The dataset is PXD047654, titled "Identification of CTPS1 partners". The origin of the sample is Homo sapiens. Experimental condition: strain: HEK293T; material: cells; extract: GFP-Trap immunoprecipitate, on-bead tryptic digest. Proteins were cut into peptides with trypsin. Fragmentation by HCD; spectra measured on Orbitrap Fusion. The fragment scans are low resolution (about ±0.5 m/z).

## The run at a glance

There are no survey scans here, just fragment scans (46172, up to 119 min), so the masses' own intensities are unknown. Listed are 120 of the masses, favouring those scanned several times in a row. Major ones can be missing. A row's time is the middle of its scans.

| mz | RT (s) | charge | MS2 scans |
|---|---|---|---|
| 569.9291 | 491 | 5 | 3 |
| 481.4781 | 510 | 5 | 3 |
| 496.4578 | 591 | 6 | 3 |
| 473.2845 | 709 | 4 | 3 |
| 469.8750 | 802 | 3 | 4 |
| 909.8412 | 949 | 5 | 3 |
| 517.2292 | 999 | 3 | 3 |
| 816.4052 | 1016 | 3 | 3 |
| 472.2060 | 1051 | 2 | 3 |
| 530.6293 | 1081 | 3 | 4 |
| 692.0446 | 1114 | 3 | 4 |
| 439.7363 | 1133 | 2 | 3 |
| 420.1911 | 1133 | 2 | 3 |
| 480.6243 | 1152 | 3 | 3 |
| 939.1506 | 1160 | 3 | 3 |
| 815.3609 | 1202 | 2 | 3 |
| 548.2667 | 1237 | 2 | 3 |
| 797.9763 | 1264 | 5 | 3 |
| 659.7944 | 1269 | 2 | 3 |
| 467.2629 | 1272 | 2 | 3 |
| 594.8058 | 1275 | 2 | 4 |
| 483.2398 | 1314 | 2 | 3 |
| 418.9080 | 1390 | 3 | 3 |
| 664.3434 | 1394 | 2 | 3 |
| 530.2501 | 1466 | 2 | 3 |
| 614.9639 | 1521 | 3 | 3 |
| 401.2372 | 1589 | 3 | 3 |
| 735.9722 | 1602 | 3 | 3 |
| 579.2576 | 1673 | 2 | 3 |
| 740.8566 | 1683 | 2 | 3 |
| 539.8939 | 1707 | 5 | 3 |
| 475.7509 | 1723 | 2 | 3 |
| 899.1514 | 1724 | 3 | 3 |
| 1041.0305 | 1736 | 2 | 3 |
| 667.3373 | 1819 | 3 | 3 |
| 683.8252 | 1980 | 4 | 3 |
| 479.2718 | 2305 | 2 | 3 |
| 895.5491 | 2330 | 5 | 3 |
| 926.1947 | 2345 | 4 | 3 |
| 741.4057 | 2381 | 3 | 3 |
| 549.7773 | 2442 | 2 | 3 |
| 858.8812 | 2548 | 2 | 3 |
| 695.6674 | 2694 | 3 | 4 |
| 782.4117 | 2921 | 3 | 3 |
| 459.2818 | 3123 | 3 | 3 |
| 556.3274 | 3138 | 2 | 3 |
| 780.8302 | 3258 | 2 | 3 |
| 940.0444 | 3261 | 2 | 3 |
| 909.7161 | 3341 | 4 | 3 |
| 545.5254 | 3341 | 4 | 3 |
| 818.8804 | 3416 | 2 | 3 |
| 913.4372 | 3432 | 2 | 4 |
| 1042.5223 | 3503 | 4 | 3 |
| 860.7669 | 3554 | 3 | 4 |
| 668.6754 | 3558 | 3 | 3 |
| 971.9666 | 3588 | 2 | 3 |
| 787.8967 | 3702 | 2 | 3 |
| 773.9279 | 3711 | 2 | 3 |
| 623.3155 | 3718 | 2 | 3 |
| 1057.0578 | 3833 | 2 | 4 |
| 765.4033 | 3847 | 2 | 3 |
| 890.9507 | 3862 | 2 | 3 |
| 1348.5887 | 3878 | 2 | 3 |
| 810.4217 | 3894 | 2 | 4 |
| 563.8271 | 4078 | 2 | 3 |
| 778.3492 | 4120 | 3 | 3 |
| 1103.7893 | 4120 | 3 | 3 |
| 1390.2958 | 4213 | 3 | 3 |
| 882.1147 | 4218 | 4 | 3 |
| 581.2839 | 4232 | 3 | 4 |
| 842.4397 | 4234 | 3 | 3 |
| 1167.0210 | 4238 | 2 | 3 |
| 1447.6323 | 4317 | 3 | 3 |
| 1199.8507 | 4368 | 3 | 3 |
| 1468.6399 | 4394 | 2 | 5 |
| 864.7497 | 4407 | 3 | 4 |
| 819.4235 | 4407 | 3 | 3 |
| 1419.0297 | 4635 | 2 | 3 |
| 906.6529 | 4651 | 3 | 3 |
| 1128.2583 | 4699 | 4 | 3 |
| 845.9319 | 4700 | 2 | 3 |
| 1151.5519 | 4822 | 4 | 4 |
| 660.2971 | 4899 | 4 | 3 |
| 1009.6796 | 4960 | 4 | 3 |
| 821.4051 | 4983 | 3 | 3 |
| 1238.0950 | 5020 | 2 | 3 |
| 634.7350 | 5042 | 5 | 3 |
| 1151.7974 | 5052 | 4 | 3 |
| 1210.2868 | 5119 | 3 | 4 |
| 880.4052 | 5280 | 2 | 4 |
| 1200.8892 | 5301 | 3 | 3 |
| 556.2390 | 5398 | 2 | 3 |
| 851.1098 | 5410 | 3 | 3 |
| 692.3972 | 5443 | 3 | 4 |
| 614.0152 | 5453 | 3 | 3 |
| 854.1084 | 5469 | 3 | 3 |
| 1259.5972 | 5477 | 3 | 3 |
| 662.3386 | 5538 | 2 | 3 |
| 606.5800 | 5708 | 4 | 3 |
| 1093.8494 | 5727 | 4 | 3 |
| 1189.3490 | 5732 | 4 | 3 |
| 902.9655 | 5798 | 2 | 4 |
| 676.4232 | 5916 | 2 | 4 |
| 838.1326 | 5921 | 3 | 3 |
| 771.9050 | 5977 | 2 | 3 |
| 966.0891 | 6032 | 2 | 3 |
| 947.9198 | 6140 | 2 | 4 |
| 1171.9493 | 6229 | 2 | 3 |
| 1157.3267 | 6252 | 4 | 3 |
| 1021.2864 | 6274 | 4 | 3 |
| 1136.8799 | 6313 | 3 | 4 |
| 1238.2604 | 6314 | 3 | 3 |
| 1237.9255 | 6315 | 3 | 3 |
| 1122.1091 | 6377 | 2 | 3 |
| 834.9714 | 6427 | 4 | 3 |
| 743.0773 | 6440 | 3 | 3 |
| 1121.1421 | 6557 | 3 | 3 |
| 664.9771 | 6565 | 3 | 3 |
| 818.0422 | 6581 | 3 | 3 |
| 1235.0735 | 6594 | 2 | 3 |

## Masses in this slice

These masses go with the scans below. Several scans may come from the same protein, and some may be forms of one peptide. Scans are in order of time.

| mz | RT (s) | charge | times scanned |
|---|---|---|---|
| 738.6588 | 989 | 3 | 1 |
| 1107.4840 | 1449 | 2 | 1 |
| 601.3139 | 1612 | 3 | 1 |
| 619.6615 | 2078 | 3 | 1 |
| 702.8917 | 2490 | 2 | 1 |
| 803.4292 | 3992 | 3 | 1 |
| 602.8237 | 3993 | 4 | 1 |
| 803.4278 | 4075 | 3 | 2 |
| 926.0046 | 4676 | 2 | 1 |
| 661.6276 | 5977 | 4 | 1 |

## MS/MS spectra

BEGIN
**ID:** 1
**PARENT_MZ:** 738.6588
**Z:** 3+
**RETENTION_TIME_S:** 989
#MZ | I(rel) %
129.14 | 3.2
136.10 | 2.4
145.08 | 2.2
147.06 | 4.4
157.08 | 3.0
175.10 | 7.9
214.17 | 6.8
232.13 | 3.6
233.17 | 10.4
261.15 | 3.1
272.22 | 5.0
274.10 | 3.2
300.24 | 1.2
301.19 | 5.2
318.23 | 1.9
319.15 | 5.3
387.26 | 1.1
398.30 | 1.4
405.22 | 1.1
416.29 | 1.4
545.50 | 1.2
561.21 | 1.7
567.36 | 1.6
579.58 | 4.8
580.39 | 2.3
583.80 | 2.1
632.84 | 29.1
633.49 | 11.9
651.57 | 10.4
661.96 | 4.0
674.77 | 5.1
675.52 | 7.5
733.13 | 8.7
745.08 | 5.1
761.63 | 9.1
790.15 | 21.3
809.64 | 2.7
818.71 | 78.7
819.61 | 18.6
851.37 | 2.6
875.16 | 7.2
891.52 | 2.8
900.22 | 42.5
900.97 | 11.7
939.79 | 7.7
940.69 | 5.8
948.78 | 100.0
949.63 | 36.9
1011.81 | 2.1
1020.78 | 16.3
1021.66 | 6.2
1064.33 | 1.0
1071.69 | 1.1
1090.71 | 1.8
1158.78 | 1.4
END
Matched peaks: {"651.57": "y14^2+", "761.63": "y16^2+", "790.15": "y17^2+", "818.71": "y18^2+", "900.22": "y19^2+", "948.78": "y20^2+", "632.84": "y20^3+", "1020.78": "y22^2+", "175.10": "b2", "232.13": "b3", "319.15": "b4", "157.08": "b2-18", "214.17": "b3-18", "301.19": "b4-18", "147.06": "a2", "136.10": "imm(Y)"}
Candidate: SSGSPYGGGYGSGGGSGGYGSRRF
Confidence: 0.90
Runners-up: none

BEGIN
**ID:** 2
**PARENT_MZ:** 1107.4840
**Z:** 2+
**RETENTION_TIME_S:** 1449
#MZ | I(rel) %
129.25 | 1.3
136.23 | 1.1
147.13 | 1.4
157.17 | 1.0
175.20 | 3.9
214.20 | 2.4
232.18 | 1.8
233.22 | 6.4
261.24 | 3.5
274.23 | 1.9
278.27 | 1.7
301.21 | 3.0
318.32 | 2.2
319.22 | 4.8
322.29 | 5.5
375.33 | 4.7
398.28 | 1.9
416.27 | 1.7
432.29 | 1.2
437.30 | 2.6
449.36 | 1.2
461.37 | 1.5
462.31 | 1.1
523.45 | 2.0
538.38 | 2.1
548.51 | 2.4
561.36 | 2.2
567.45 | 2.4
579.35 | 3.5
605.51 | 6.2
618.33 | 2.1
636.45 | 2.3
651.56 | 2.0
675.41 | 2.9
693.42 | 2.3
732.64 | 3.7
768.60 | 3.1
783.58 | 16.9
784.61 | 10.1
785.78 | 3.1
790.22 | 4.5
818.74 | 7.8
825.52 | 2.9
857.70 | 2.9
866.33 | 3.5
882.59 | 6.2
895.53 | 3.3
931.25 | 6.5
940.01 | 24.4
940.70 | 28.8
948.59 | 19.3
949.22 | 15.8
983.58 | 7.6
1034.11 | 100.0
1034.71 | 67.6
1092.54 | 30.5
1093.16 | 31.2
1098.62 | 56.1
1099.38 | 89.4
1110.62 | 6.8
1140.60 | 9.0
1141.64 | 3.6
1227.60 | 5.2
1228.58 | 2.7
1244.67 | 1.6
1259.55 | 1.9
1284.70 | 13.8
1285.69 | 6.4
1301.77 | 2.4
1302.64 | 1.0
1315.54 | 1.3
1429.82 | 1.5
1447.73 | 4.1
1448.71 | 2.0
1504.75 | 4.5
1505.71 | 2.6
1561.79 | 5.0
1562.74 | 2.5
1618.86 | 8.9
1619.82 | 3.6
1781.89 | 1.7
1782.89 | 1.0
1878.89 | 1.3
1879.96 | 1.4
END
Same neutral mass as scan 1, in a different charge state, but 8 min later. Shared peaks include scan 1's b2, b4 and y20^2+.
Matched peaks: {"322.29": "y2", "1301.77": "y14", "948.59": "y20^2+", "175.20": "b2", "319.22": "b4", "636.45": "b7", "693.42": "b8", "1315.54": "b16", "825.52": "y7-17", "1140.60": "y12-17", "1227.60": "y13-17", "1284.70": "y14-17", "1447.73": "y15-17", "1504.75": "y16-17", "1561.79": "y17-17", "1618.86": "y18-17", "214.20": "b3-18", "301.21": "b4-18", "561.36": "b6-18", "618.33": "b7-18", "675.41": "b8-18", "895.53": "b10-18", "1098.62": "precursor-18^2+", "1099.38": "precursor-17^2+", "1141.64": "y12-17 iso1", "1285.69": "y14-17 iso1", "1302.64": "y14 iso1", "1448.71": "y15-17 iso1", "1505.71": "y16-17 iso1", "1562.74": "y17-17 iso1", "1619.82": "y18-17 iso1"}
Candidate: SSGSPYGGGYGSGGGSGGYGSRRF
Confidence: 0.99
Runners-up: none

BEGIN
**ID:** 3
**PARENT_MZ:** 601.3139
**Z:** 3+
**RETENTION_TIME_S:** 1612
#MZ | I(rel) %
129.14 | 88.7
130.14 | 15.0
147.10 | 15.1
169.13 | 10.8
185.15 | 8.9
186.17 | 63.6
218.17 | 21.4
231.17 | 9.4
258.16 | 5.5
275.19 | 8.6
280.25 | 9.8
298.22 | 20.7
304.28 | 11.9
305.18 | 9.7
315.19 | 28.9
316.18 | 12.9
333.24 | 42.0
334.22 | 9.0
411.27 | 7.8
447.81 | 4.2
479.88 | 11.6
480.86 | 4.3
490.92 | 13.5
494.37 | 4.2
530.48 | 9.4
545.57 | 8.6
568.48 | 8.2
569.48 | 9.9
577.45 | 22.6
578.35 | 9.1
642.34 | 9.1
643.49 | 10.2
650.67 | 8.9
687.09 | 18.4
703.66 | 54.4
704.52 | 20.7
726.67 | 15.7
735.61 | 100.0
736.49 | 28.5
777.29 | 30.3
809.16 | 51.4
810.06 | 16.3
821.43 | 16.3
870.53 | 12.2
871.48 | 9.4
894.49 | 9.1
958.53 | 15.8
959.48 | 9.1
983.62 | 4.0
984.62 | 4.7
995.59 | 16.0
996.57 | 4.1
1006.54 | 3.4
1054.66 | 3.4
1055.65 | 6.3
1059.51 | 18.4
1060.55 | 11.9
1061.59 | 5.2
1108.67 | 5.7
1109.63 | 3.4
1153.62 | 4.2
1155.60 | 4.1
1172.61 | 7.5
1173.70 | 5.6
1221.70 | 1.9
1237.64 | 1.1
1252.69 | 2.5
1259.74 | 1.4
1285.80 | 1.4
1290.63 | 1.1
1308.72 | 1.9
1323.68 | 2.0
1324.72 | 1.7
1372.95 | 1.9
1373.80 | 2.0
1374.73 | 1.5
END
Matched peaks: {"147.10": "y1", "218.17": "y2", "578.35": "y5", "821.43": "y7", "411.27": "y7^2+", "958.53": "y8", "479.88": "y8^2+", "1059.51": "y9", "530.48": "y9^2+", "1172.61": "y10", "1285.80": "y11", "643.49": "y11^2+", "687.09": "y12^2+", "735.61": "y13^2+", "490.92": "y13^3+", "809.16": "y14^2+", "186.17": "b2", "333.24": "b3", "129.14": "y1-18", "1155.60": "y10-17", "169.13": "b2-17", "315.19": "b3-18", "959.48": "y8 iso1", "1060.55": "y9 iso1", "1173.70": "y10 iso1"}
Candidate: GKFPSLLTHNENM[Oxidation]VAK
Confidence: 0.99
Runners-up: none

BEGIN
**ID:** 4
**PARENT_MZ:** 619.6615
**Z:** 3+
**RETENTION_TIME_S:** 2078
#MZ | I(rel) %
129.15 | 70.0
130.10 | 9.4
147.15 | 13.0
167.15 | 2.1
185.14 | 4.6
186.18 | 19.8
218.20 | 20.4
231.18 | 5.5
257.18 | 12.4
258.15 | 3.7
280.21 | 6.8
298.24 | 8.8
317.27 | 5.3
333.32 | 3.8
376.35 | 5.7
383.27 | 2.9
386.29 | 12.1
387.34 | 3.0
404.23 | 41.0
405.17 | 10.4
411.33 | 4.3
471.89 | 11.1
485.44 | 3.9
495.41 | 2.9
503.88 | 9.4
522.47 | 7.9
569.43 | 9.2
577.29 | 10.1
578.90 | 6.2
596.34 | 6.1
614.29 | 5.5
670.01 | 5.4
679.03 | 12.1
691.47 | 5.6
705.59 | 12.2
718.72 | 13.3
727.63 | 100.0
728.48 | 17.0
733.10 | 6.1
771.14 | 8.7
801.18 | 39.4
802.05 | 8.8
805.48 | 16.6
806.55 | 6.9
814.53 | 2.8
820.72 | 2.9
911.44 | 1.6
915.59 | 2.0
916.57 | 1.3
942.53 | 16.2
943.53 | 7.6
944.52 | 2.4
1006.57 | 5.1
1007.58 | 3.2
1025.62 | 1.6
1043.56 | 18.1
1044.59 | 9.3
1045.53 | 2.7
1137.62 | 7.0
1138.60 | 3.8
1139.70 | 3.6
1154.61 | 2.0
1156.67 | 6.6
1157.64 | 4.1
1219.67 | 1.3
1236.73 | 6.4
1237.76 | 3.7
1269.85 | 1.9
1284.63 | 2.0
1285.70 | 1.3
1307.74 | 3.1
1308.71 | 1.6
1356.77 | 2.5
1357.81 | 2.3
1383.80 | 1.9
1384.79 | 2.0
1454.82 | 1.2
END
Matched peaks: {"147.15": "y1", "218.20": "y2", "317.27": "y3", "691.47": "y6", "805.48": "y7", "942.53": "y8", "471.89": "y8^2+", "1043.56": "y9", "522.47": "y9^2+", "1156.67": "y10", "578.90": "y10^2+", "1269.85": "y11", "1356.77": "y12", "679.03": "y12^2+", "727.63": "y13^2+", "801.18": "y14^2+", "577.29": "y15^3+", "257.18": "b3", "404.23": "b4", "814.53": "b8", "915.59": "b9", "705.59": "b13^2+", "771.14": "b14^2+", "820.72": "b15^2+", "670.01": "y12-18^2+", "386.29": "b4-18 or y10^3+", "405.17": "b4 iso1", "806.55": "y7 iso1", "916.57": "b9 iso1", "943.53": "y8 iso1", "1044.59": "y9 iso1", "1157.64": "y10 iso1", "1357.81": "y12 iso1"}
Candidate: AGKFPSLLTHNENMVAK
Confidence: 0.99
Runners-up: none

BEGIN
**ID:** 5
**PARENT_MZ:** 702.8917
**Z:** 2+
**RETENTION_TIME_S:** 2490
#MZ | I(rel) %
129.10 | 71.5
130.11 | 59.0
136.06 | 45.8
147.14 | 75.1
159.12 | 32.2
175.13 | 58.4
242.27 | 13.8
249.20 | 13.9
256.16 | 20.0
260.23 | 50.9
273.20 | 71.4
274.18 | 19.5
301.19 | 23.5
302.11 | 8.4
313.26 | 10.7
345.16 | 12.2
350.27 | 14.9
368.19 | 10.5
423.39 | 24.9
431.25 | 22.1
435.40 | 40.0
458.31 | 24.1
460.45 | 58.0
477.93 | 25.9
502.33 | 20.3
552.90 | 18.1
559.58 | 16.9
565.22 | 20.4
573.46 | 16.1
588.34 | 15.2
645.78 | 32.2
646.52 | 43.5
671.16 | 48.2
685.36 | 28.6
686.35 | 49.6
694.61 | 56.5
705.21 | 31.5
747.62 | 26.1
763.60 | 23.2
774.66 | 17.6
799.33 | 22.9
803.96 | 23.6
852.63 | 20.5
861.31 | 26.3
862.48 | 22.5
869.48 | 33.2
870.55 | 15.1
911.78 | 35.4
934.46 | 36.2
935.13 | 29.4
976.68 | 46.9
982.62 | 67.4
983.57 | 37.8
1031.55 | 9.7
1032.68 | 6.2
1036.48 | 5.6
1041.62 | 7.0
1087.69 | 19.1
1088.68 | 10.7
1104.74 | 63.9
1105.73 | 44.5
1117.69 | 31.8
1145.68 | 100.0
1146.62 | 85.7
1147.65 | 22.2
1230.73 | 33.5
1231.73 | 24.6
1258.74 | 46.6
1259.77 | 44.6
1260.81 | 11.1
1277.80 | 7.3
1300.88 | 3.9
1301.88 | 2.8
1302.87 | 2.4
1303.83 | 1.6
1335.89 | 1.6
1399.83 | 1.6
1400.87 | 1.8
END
Matched peaks: {"147.14": "y1", "260.23": "y2", "423.39": "y3", "763.60": "y6", "976.68": "y8", "1104.74": "y9", "552.90": "y9^2+", "301.19": "b2", "869.48": "b7", "435.40": "b7^2+", "982.62": "b8", "1145.68": "b9", "573.46": "b9^2+", "1258.74": "b10", "129.10": "y1-18", "242.27": "y2-18", "1087.69": "y9-17", "273.20": "a2", "136.06": "imm(Y)", "159.12": "imm(W)", "870.55": "b7 iso1", "983.57": "b8 iso1", "1088.68": "y9-17 iso1", "1105.73": "y9 iso1", "1146.62": "b9 iso1", "1259.77": "b10 iso1"}
Candidate: NWQNVRALYIK
Confidence: 0.99
Runners-up: none

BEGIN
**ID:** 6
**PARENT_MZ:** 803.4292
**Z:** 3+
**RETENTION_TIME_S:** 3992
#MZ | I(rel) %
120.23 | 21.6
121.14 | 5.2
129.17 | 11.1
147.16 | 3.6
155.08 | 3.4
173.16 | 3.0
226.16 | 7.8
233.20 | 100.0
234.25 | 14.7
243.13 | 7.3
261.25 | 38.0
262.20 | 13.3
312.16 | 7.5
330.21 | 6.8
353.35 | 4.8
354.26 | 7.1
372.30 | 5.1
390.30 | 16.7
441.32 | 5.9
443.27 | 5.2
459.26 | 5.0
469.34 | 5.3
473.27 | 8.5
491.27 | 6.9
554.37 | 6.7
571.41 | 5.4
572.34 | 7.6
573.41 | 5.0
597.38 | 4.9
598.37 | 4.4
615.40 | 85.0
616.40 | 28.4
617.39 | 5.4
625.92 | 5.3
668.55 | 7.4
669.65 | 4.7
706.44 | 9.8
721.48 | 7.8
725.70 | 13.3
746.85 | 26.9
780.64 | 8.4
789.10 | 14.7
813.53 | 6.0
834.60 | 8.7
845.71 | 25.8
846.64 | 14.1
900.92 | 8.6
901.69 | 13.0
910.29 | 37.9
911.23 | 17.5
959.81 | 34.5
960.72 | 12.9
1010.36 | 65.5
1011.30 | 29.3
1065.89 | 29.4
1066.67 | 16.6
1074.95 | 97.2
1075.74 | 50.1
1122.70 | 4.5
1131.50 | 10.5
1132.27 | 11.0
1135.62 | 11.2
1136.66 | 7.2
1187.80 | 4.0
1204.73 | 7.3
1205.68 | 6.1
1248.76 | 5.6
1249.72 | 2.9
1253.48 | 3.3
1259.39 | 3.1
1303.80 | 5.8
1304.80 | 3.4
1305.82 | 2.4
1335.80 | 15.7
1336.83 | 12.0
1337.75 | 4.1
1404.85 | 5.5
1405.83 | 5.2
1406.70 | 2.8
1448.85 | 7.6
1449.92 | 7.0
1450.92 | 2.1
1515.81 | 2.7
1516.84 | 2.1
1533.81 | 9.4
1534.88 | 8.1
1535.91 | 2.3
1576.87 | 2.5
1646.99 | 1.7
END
Matched peaks: {"147.16": "y1", "262.20": "y2", "615.40": "y5", "1135.62": "y9", "1248.76": "y10", "1335.80": "y11", "668.55": "y11^2+", "1448.85": "y12", "1576.87": "y13", "789.10": "y13^2+", "845.71": "y14^2+", "910.29": "y15^2+", "959.81": "y16^2+", "1074.95": "y18^2+", "261.25": "b2", "491.27": "b4", "1515.81": "b13", "129.17": "y1-18", "597.38": "y5-18", "243.13": "b2-18", "473.27": "b4-18", "233.20": "a2", "390.30": "y3 or b3", "1010.36": "y17^2+ or b17^2+", "1131.50": "y19^2+ or b19^2+", "120.23": "imm(F)", "616.40": "y5 iso1", "1136.66": "y9 iso1", "1249.72": "y10 iso1", "1336.83": "y11 iso1", "1449.92": "y12 iso1", "1516.84": "b13 iso1"}
Candidate: FLETVELQISLKNYDPQKDK
Confidence: 0.99
Runners-up: none

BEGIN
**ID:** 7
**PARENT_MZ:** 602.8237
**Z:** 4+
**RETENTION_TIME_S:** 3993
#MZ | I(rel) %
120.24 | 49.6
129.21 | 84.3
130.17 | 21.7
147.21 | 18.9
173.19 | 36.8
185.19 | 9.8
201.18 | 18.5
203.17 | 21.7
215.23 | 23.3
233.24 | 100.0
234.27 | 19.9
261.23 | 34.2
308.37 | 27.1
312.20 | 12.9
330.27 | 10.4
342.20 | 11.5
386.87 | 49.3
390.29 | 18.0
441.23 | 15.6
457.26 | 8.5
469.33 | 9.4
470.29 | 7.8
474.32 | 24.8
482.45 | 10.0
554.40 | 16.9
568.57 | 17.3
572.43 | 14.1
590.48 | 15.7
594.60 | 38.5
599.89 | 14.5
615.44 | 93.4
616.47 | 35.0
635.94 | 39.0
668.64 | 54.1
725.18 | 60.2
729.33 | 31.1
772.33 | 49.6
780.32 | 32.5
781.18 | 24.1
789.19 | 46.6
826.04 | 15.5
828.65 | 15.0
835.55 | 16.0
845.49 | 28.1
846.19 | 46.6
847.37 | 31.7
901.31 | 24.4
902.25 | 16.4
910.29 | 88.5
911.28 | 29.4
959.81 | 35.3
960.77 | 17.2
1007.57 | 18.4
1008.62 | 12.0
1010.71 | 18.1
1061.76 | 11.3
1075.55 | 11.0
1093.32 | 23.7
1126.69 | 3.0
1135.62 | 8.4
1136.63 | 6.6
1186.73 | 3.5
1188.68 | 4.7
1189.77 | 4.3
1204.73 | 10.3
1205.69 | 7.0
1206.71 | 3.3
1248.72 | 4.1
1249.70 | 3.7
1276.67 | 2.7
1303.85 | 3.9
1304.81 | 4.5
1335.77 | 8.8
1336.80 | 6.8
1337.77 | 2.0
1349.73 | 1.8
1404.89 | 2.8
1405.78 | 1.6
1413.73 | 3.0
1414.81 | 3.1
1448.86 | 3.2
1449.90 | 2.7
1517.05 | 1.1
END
The same neutral mass as scan 6, at another charge and at about the same time. Recurring here: that scan's y10, y11, y11^2+, y12, y13^2+, y14^2+, y15^2+ and y16^2+.
Matched peaks: {"147.21": "y1", "615.44": "y5", "308.37": "y5^2+", "1007.57": "y8", "1135.62": "y9", "568.57": "y9^2+", "1248.72": "y10", "1335.77": "y11", "668.64": "y11^2+", "1448.86": "y12", "725.18": "y12^2+", "789.19": "y13^2+", "845.49": "y14^2+", "910.29": "y15^2+", "959.81": "y16^2+", "261.23": "b2", "590.48": "b5", "129.21": "y1-18", "233.24": "a2", "390.29": "y3 or b3", "120.24": "imm(F)", "616.47": "y5 iso1", "1008.62": "y8 iso1", "1136.63": "y9 iso1", "1249.70": "y10 iso1", "1336.80": "y11 iso1", "1449.90": "y12 iso1"}
Candidate: FLETVELQISLKNYDPQKDK
Confidence: 0.99
Runners-up: none

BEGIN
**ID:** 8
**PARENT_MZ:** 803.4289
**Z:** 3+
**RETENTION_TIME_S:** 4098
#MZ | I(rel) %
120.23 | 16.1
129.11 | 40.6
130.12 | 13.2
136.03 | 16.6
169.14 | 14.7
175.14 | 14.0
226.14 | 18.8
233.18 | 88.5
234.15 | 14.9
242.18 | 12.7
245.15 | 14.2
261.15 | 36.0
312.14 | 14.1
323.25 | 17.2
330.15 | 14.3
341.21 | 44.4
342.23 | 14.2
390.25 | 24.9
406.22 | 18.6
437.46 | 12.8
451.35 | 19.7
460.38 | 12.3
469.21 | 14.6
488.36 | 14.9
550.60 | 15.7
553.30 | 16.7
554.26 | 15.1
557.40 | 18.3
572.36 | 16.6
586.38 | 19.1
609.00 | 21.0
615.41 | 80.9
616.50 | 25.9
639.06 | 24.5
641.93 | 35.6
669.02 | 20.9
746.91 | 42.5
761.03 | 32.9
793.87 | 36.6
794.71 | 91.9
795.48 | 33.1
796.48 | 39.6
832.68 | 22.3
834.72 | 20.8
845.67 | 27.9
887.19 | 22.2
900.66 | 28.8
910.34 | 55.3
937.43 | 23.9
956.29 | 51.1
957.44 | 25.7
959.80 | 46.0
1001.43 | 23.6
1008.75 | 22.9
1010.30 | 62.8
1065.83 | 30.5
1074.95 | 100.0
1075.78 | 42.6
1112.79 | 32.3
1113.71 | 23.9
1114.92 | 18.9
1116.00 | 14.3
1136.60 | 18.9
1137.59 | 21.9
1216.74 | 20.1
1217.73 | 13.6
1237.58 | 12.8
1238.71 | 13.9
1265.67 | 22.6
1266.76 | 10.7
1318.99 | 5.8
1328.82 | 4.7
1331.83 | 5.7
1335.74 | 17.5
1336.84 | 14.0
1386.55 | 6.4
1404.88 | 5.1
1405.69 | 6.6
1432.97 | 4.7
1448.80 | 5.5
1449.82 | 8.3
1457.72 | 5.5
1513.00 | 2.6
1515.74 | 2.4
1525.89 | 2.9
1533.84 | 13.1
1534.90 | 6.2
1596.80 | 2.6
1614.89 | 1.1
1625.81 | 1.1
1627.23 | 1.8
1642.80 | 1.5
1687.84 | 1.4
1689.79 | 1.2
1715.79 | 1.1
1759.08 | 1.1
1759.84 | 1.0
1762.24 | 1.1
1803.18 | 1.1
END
The same neutral mass as scan 7, in a different charge state, but 2 min later. Recurring here: scan 7's b2, y5, y11, y12, y14^2+, y15^2+ and y16^2+.
Matched peaks: {"615.41": "y5", "1335.74": "y11", "1448.80": "y12", "1689.79": "y14", "845.67": "y14^2+", "910.34": "y15^2+", "959.80": "y16^2+", "1074.95": "y18^2+", "261.15": "b2", "832.68": "b7", "1515.74": "b13", "129.11": "y1-18", "245.15": "y2-17", "233.18": "a2", "390.25": "y3 or b3", "1010.30": "y17^2+ or b17^2+", "120.23": "imm(F)", "136.03": "imm(Y)", "616.50": "y5 iso1", "1336.84": "y11 iso1"}
Candidate: FLETVELQISLKNYDPQKDK
Confidence: 0.99
Runners-up: none

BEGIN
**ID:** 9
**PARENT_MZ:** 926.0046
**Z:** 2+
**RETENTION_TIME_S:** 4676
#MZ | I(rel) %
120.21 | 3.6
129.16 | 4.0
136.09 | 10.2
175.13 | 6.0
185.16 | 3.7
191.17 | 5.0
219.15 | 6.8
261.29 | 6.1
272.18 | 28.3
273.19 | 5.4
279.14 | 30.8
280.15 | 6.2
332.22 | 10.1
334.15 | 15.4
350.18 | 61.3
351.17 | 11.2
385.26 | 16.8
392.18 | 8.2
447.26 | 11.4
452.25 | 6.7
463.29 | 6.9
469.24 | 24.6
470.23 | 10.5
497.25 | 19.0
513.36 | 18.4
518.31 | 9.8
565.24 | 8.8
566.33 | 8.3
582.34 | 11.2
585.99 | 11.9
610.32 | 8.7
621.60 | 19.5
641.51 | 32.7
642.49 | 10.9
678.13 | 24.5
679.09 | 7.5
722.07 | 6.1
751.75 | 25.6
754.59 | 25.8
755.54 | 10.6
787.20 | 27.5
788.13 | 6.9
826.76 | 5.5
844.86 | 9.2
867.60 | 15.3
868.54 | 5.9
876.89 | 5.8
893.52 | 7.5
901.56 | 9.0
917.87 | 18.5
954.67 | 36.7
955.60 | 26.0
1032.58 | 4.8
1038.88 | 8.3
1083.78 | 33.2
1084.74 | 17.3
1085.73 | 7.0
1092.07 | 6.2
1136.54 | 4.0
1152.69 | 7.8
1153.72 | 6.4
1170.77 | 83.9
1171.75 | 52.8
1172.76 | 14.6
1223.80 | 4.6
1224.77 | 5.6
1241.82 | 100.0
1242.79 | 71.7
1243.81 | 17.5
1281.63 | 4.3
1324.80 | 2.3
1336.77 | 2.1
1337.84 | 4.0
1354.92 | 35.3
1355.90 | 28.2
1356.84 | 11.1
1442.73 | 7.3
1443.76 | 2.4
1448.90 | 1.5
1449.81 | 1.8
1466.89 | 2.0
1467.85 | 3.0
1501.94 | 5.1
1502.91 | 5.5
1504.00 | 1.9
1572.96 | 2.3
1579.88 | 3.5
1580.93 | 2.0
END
Matched peaks: {"175.13": "y1", "272.18": "y2", "385.26": "y3", "513.36": "y4", "641.51": "y5", "754.59": "y6", "867.60": "y7", "954.67": "y8", "1083.78": "y9", "1170.77": "y10", "585.99": "y10^2+", "1241.82": "y11", "621.60": "y11^2+", "1354.92": "y12", "678.13": "y12^2+", "1501.94": "y13", "751.75": "y13^2+", "1572.96": "y14", "787.20": "y14^2+", "844.86": "y15^2+", "279.14": "b2", "350.18": "b3", "497.25": "b4", "610.32": "b5", "1466.89": "b13", "1579.88": "b14", "1152.69": "y10-18", "1223.80": "y11-18", "1224.77": "y11-17", "1336.77": "y12-18", "1337.84": "y12-17", "261.29": "b2-18", "332.22": "b3-18", "1448.90": "b13-18", "1449.81": "b13-17", "469.24": "a4", "582.34": "a5", "917.87": "precursor-17^2+", "120.21": "imm(F)", "351.17": "b3 iso1", "642.49": "y5 iso1", "755.54": "y6 iso1", "868.54": "y7 iso1", "955.60": "y8 iso1", "1084.74": "y9 iso1", "1171.75": "y10 iso1", "1242.79": "y11 iso1", "1355.90": "y12 iso1", "1502.91": "y13 iso1", "1580.93": "b14 iso1"}
Candidate: YDAFLASESLIKQIPR
Confidence: 0.99
Runners-up: none

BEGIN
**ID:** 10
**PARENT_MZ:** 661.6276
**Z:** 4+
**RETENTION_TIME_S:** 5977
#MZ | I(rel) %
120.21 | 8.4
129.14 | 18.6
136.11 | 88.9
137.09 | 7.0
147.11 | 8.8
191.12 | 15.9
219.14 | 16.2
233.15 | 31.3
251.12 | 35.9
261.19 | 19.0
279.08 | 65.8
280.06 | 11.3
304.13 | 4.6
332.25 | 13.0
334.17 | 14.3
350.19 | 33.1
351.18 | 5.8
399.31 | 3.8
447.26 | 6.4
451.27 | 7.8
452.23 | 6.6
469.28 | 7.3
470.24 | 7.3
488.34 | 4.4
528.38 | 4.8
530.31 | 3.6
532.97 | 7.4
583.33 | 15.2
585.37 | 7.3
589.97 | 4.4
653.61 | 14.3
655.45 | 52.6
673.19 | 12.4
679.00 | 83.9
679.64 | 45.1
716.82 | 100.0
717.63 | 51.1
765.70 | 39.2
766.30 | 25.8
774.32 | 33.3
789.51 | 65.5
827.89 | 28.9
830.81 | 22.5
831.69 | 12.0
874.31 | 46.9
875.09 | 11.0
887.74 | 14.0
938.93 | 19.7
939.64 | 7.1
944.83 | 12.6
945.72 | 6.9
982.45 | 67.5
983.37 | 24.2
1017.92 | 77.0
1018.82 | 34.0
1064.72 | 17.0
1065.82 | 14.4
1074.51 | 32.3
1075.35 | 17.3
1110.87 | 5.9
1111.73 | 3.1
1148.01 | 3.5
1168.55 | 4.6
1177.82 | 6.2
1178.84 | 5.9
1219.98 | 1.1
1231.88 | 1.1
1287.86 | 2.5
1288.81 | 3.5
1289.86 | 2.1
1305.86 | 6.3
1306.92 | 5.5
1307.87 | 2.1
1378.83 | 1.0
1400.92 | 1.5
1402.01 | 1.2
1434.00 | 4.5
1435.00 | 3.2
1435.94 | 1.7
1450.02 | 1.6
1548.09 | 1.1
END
Against scan 9, the neutral mass is about 792.49 Da heavier. The peaks in common include that scan's b2 and b3. Shifted by that mass, divided by the ion's charge: scan 9's y2 to 1064.72 (y10 here), y3 to 1177.82 (y11 here), y4 to 1305.86 (y12 here), y5 to 1434.00 (y13 here), y10^2+ to 982.45 (y18^2+ here).
Matched peaks: {"147.11": "y1", "261.19": "y2", "528.38": "y5", "585.37": "y6", "1064.72": "y10", "532.97": "y10^2+", "1177.82": "y11", "1305.86": "y12", "653.61": "y12^2+", "1434.00": "y13", "774.32": "y14^2+", "830.81": "y15^2+", "874.31": "y16^2+", "583.33": "y16^3+", "938.93": "y17^2+", "982.45": "y18^2+", "655.45": "y18^3+", "1017.92": "y19^2+", "679.00": "y19^3+", "1074.51": "y20^2+", "716.82": "y20^3+", "1148.01": "y21^2+", "765.70": "y21^3+", "789.51": "y22^3+", "827.89": "y23^3+", "279.08": "b2", "350.19": "b3", "129.14": "y1-18", "1288.81": "y12-17", "251.12": "a2", "469.28": "a4", "120.21": "imm(F)", "136.11": "imm(Y)", "351.18": "b3 iso1", "1065.82": "y10 iso1", "1289.86": "y12-17 iso1", "1306.92": "y12 iso1", "1435.00": "y13 iso1"}
Candidate: YDAFLASESLIKQIPRILGPGLNK
Confidence: 0.99
Runners-up: none

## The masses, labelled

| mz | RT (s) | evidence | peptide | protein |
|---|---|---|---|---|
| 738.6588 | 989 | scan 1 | SSGSPYGGGYGSGGGSGGYGSRRF | HNRNPA3 |
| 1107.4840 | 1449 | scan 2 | SSGSPYGGGYGSGGGSGGYGSRRF | HNRNPA3 |
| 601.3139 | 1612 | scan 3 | GKFPSLLTHNENM[Oxidation]VAK | RPL10A |
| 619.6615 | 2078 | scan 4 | AGKFPSLLTHNENMVAK | RPL10A |
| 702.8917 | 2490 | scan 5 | NWQNVRALYIK | RPL10A |
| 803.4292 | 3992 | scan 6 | FLETVELQISLKNYDPQKDK | RPL10A |
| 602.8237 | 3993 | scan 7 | FLETVELQISLKNYDPQKDK | RPL10A |
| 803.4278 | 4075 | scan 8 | FLETVELQISLKNYDPQKDK | RPL10A |
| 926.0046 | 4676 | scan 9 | YDAFLASESLIKQIPR | RPL10A |
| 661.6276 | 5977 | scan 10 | YDAFLASESLIKQIPRILGPGLNK | RPL10A |

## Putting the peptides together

- Scans 3, 4, 5, 6, 7, 8, 9 and 10: 6 peptides of Large ribosomal subunit protein uL1 (RPL10A, P62906). These scans cover residues 28-47, 107-147 and 197-207 of its 217 residues.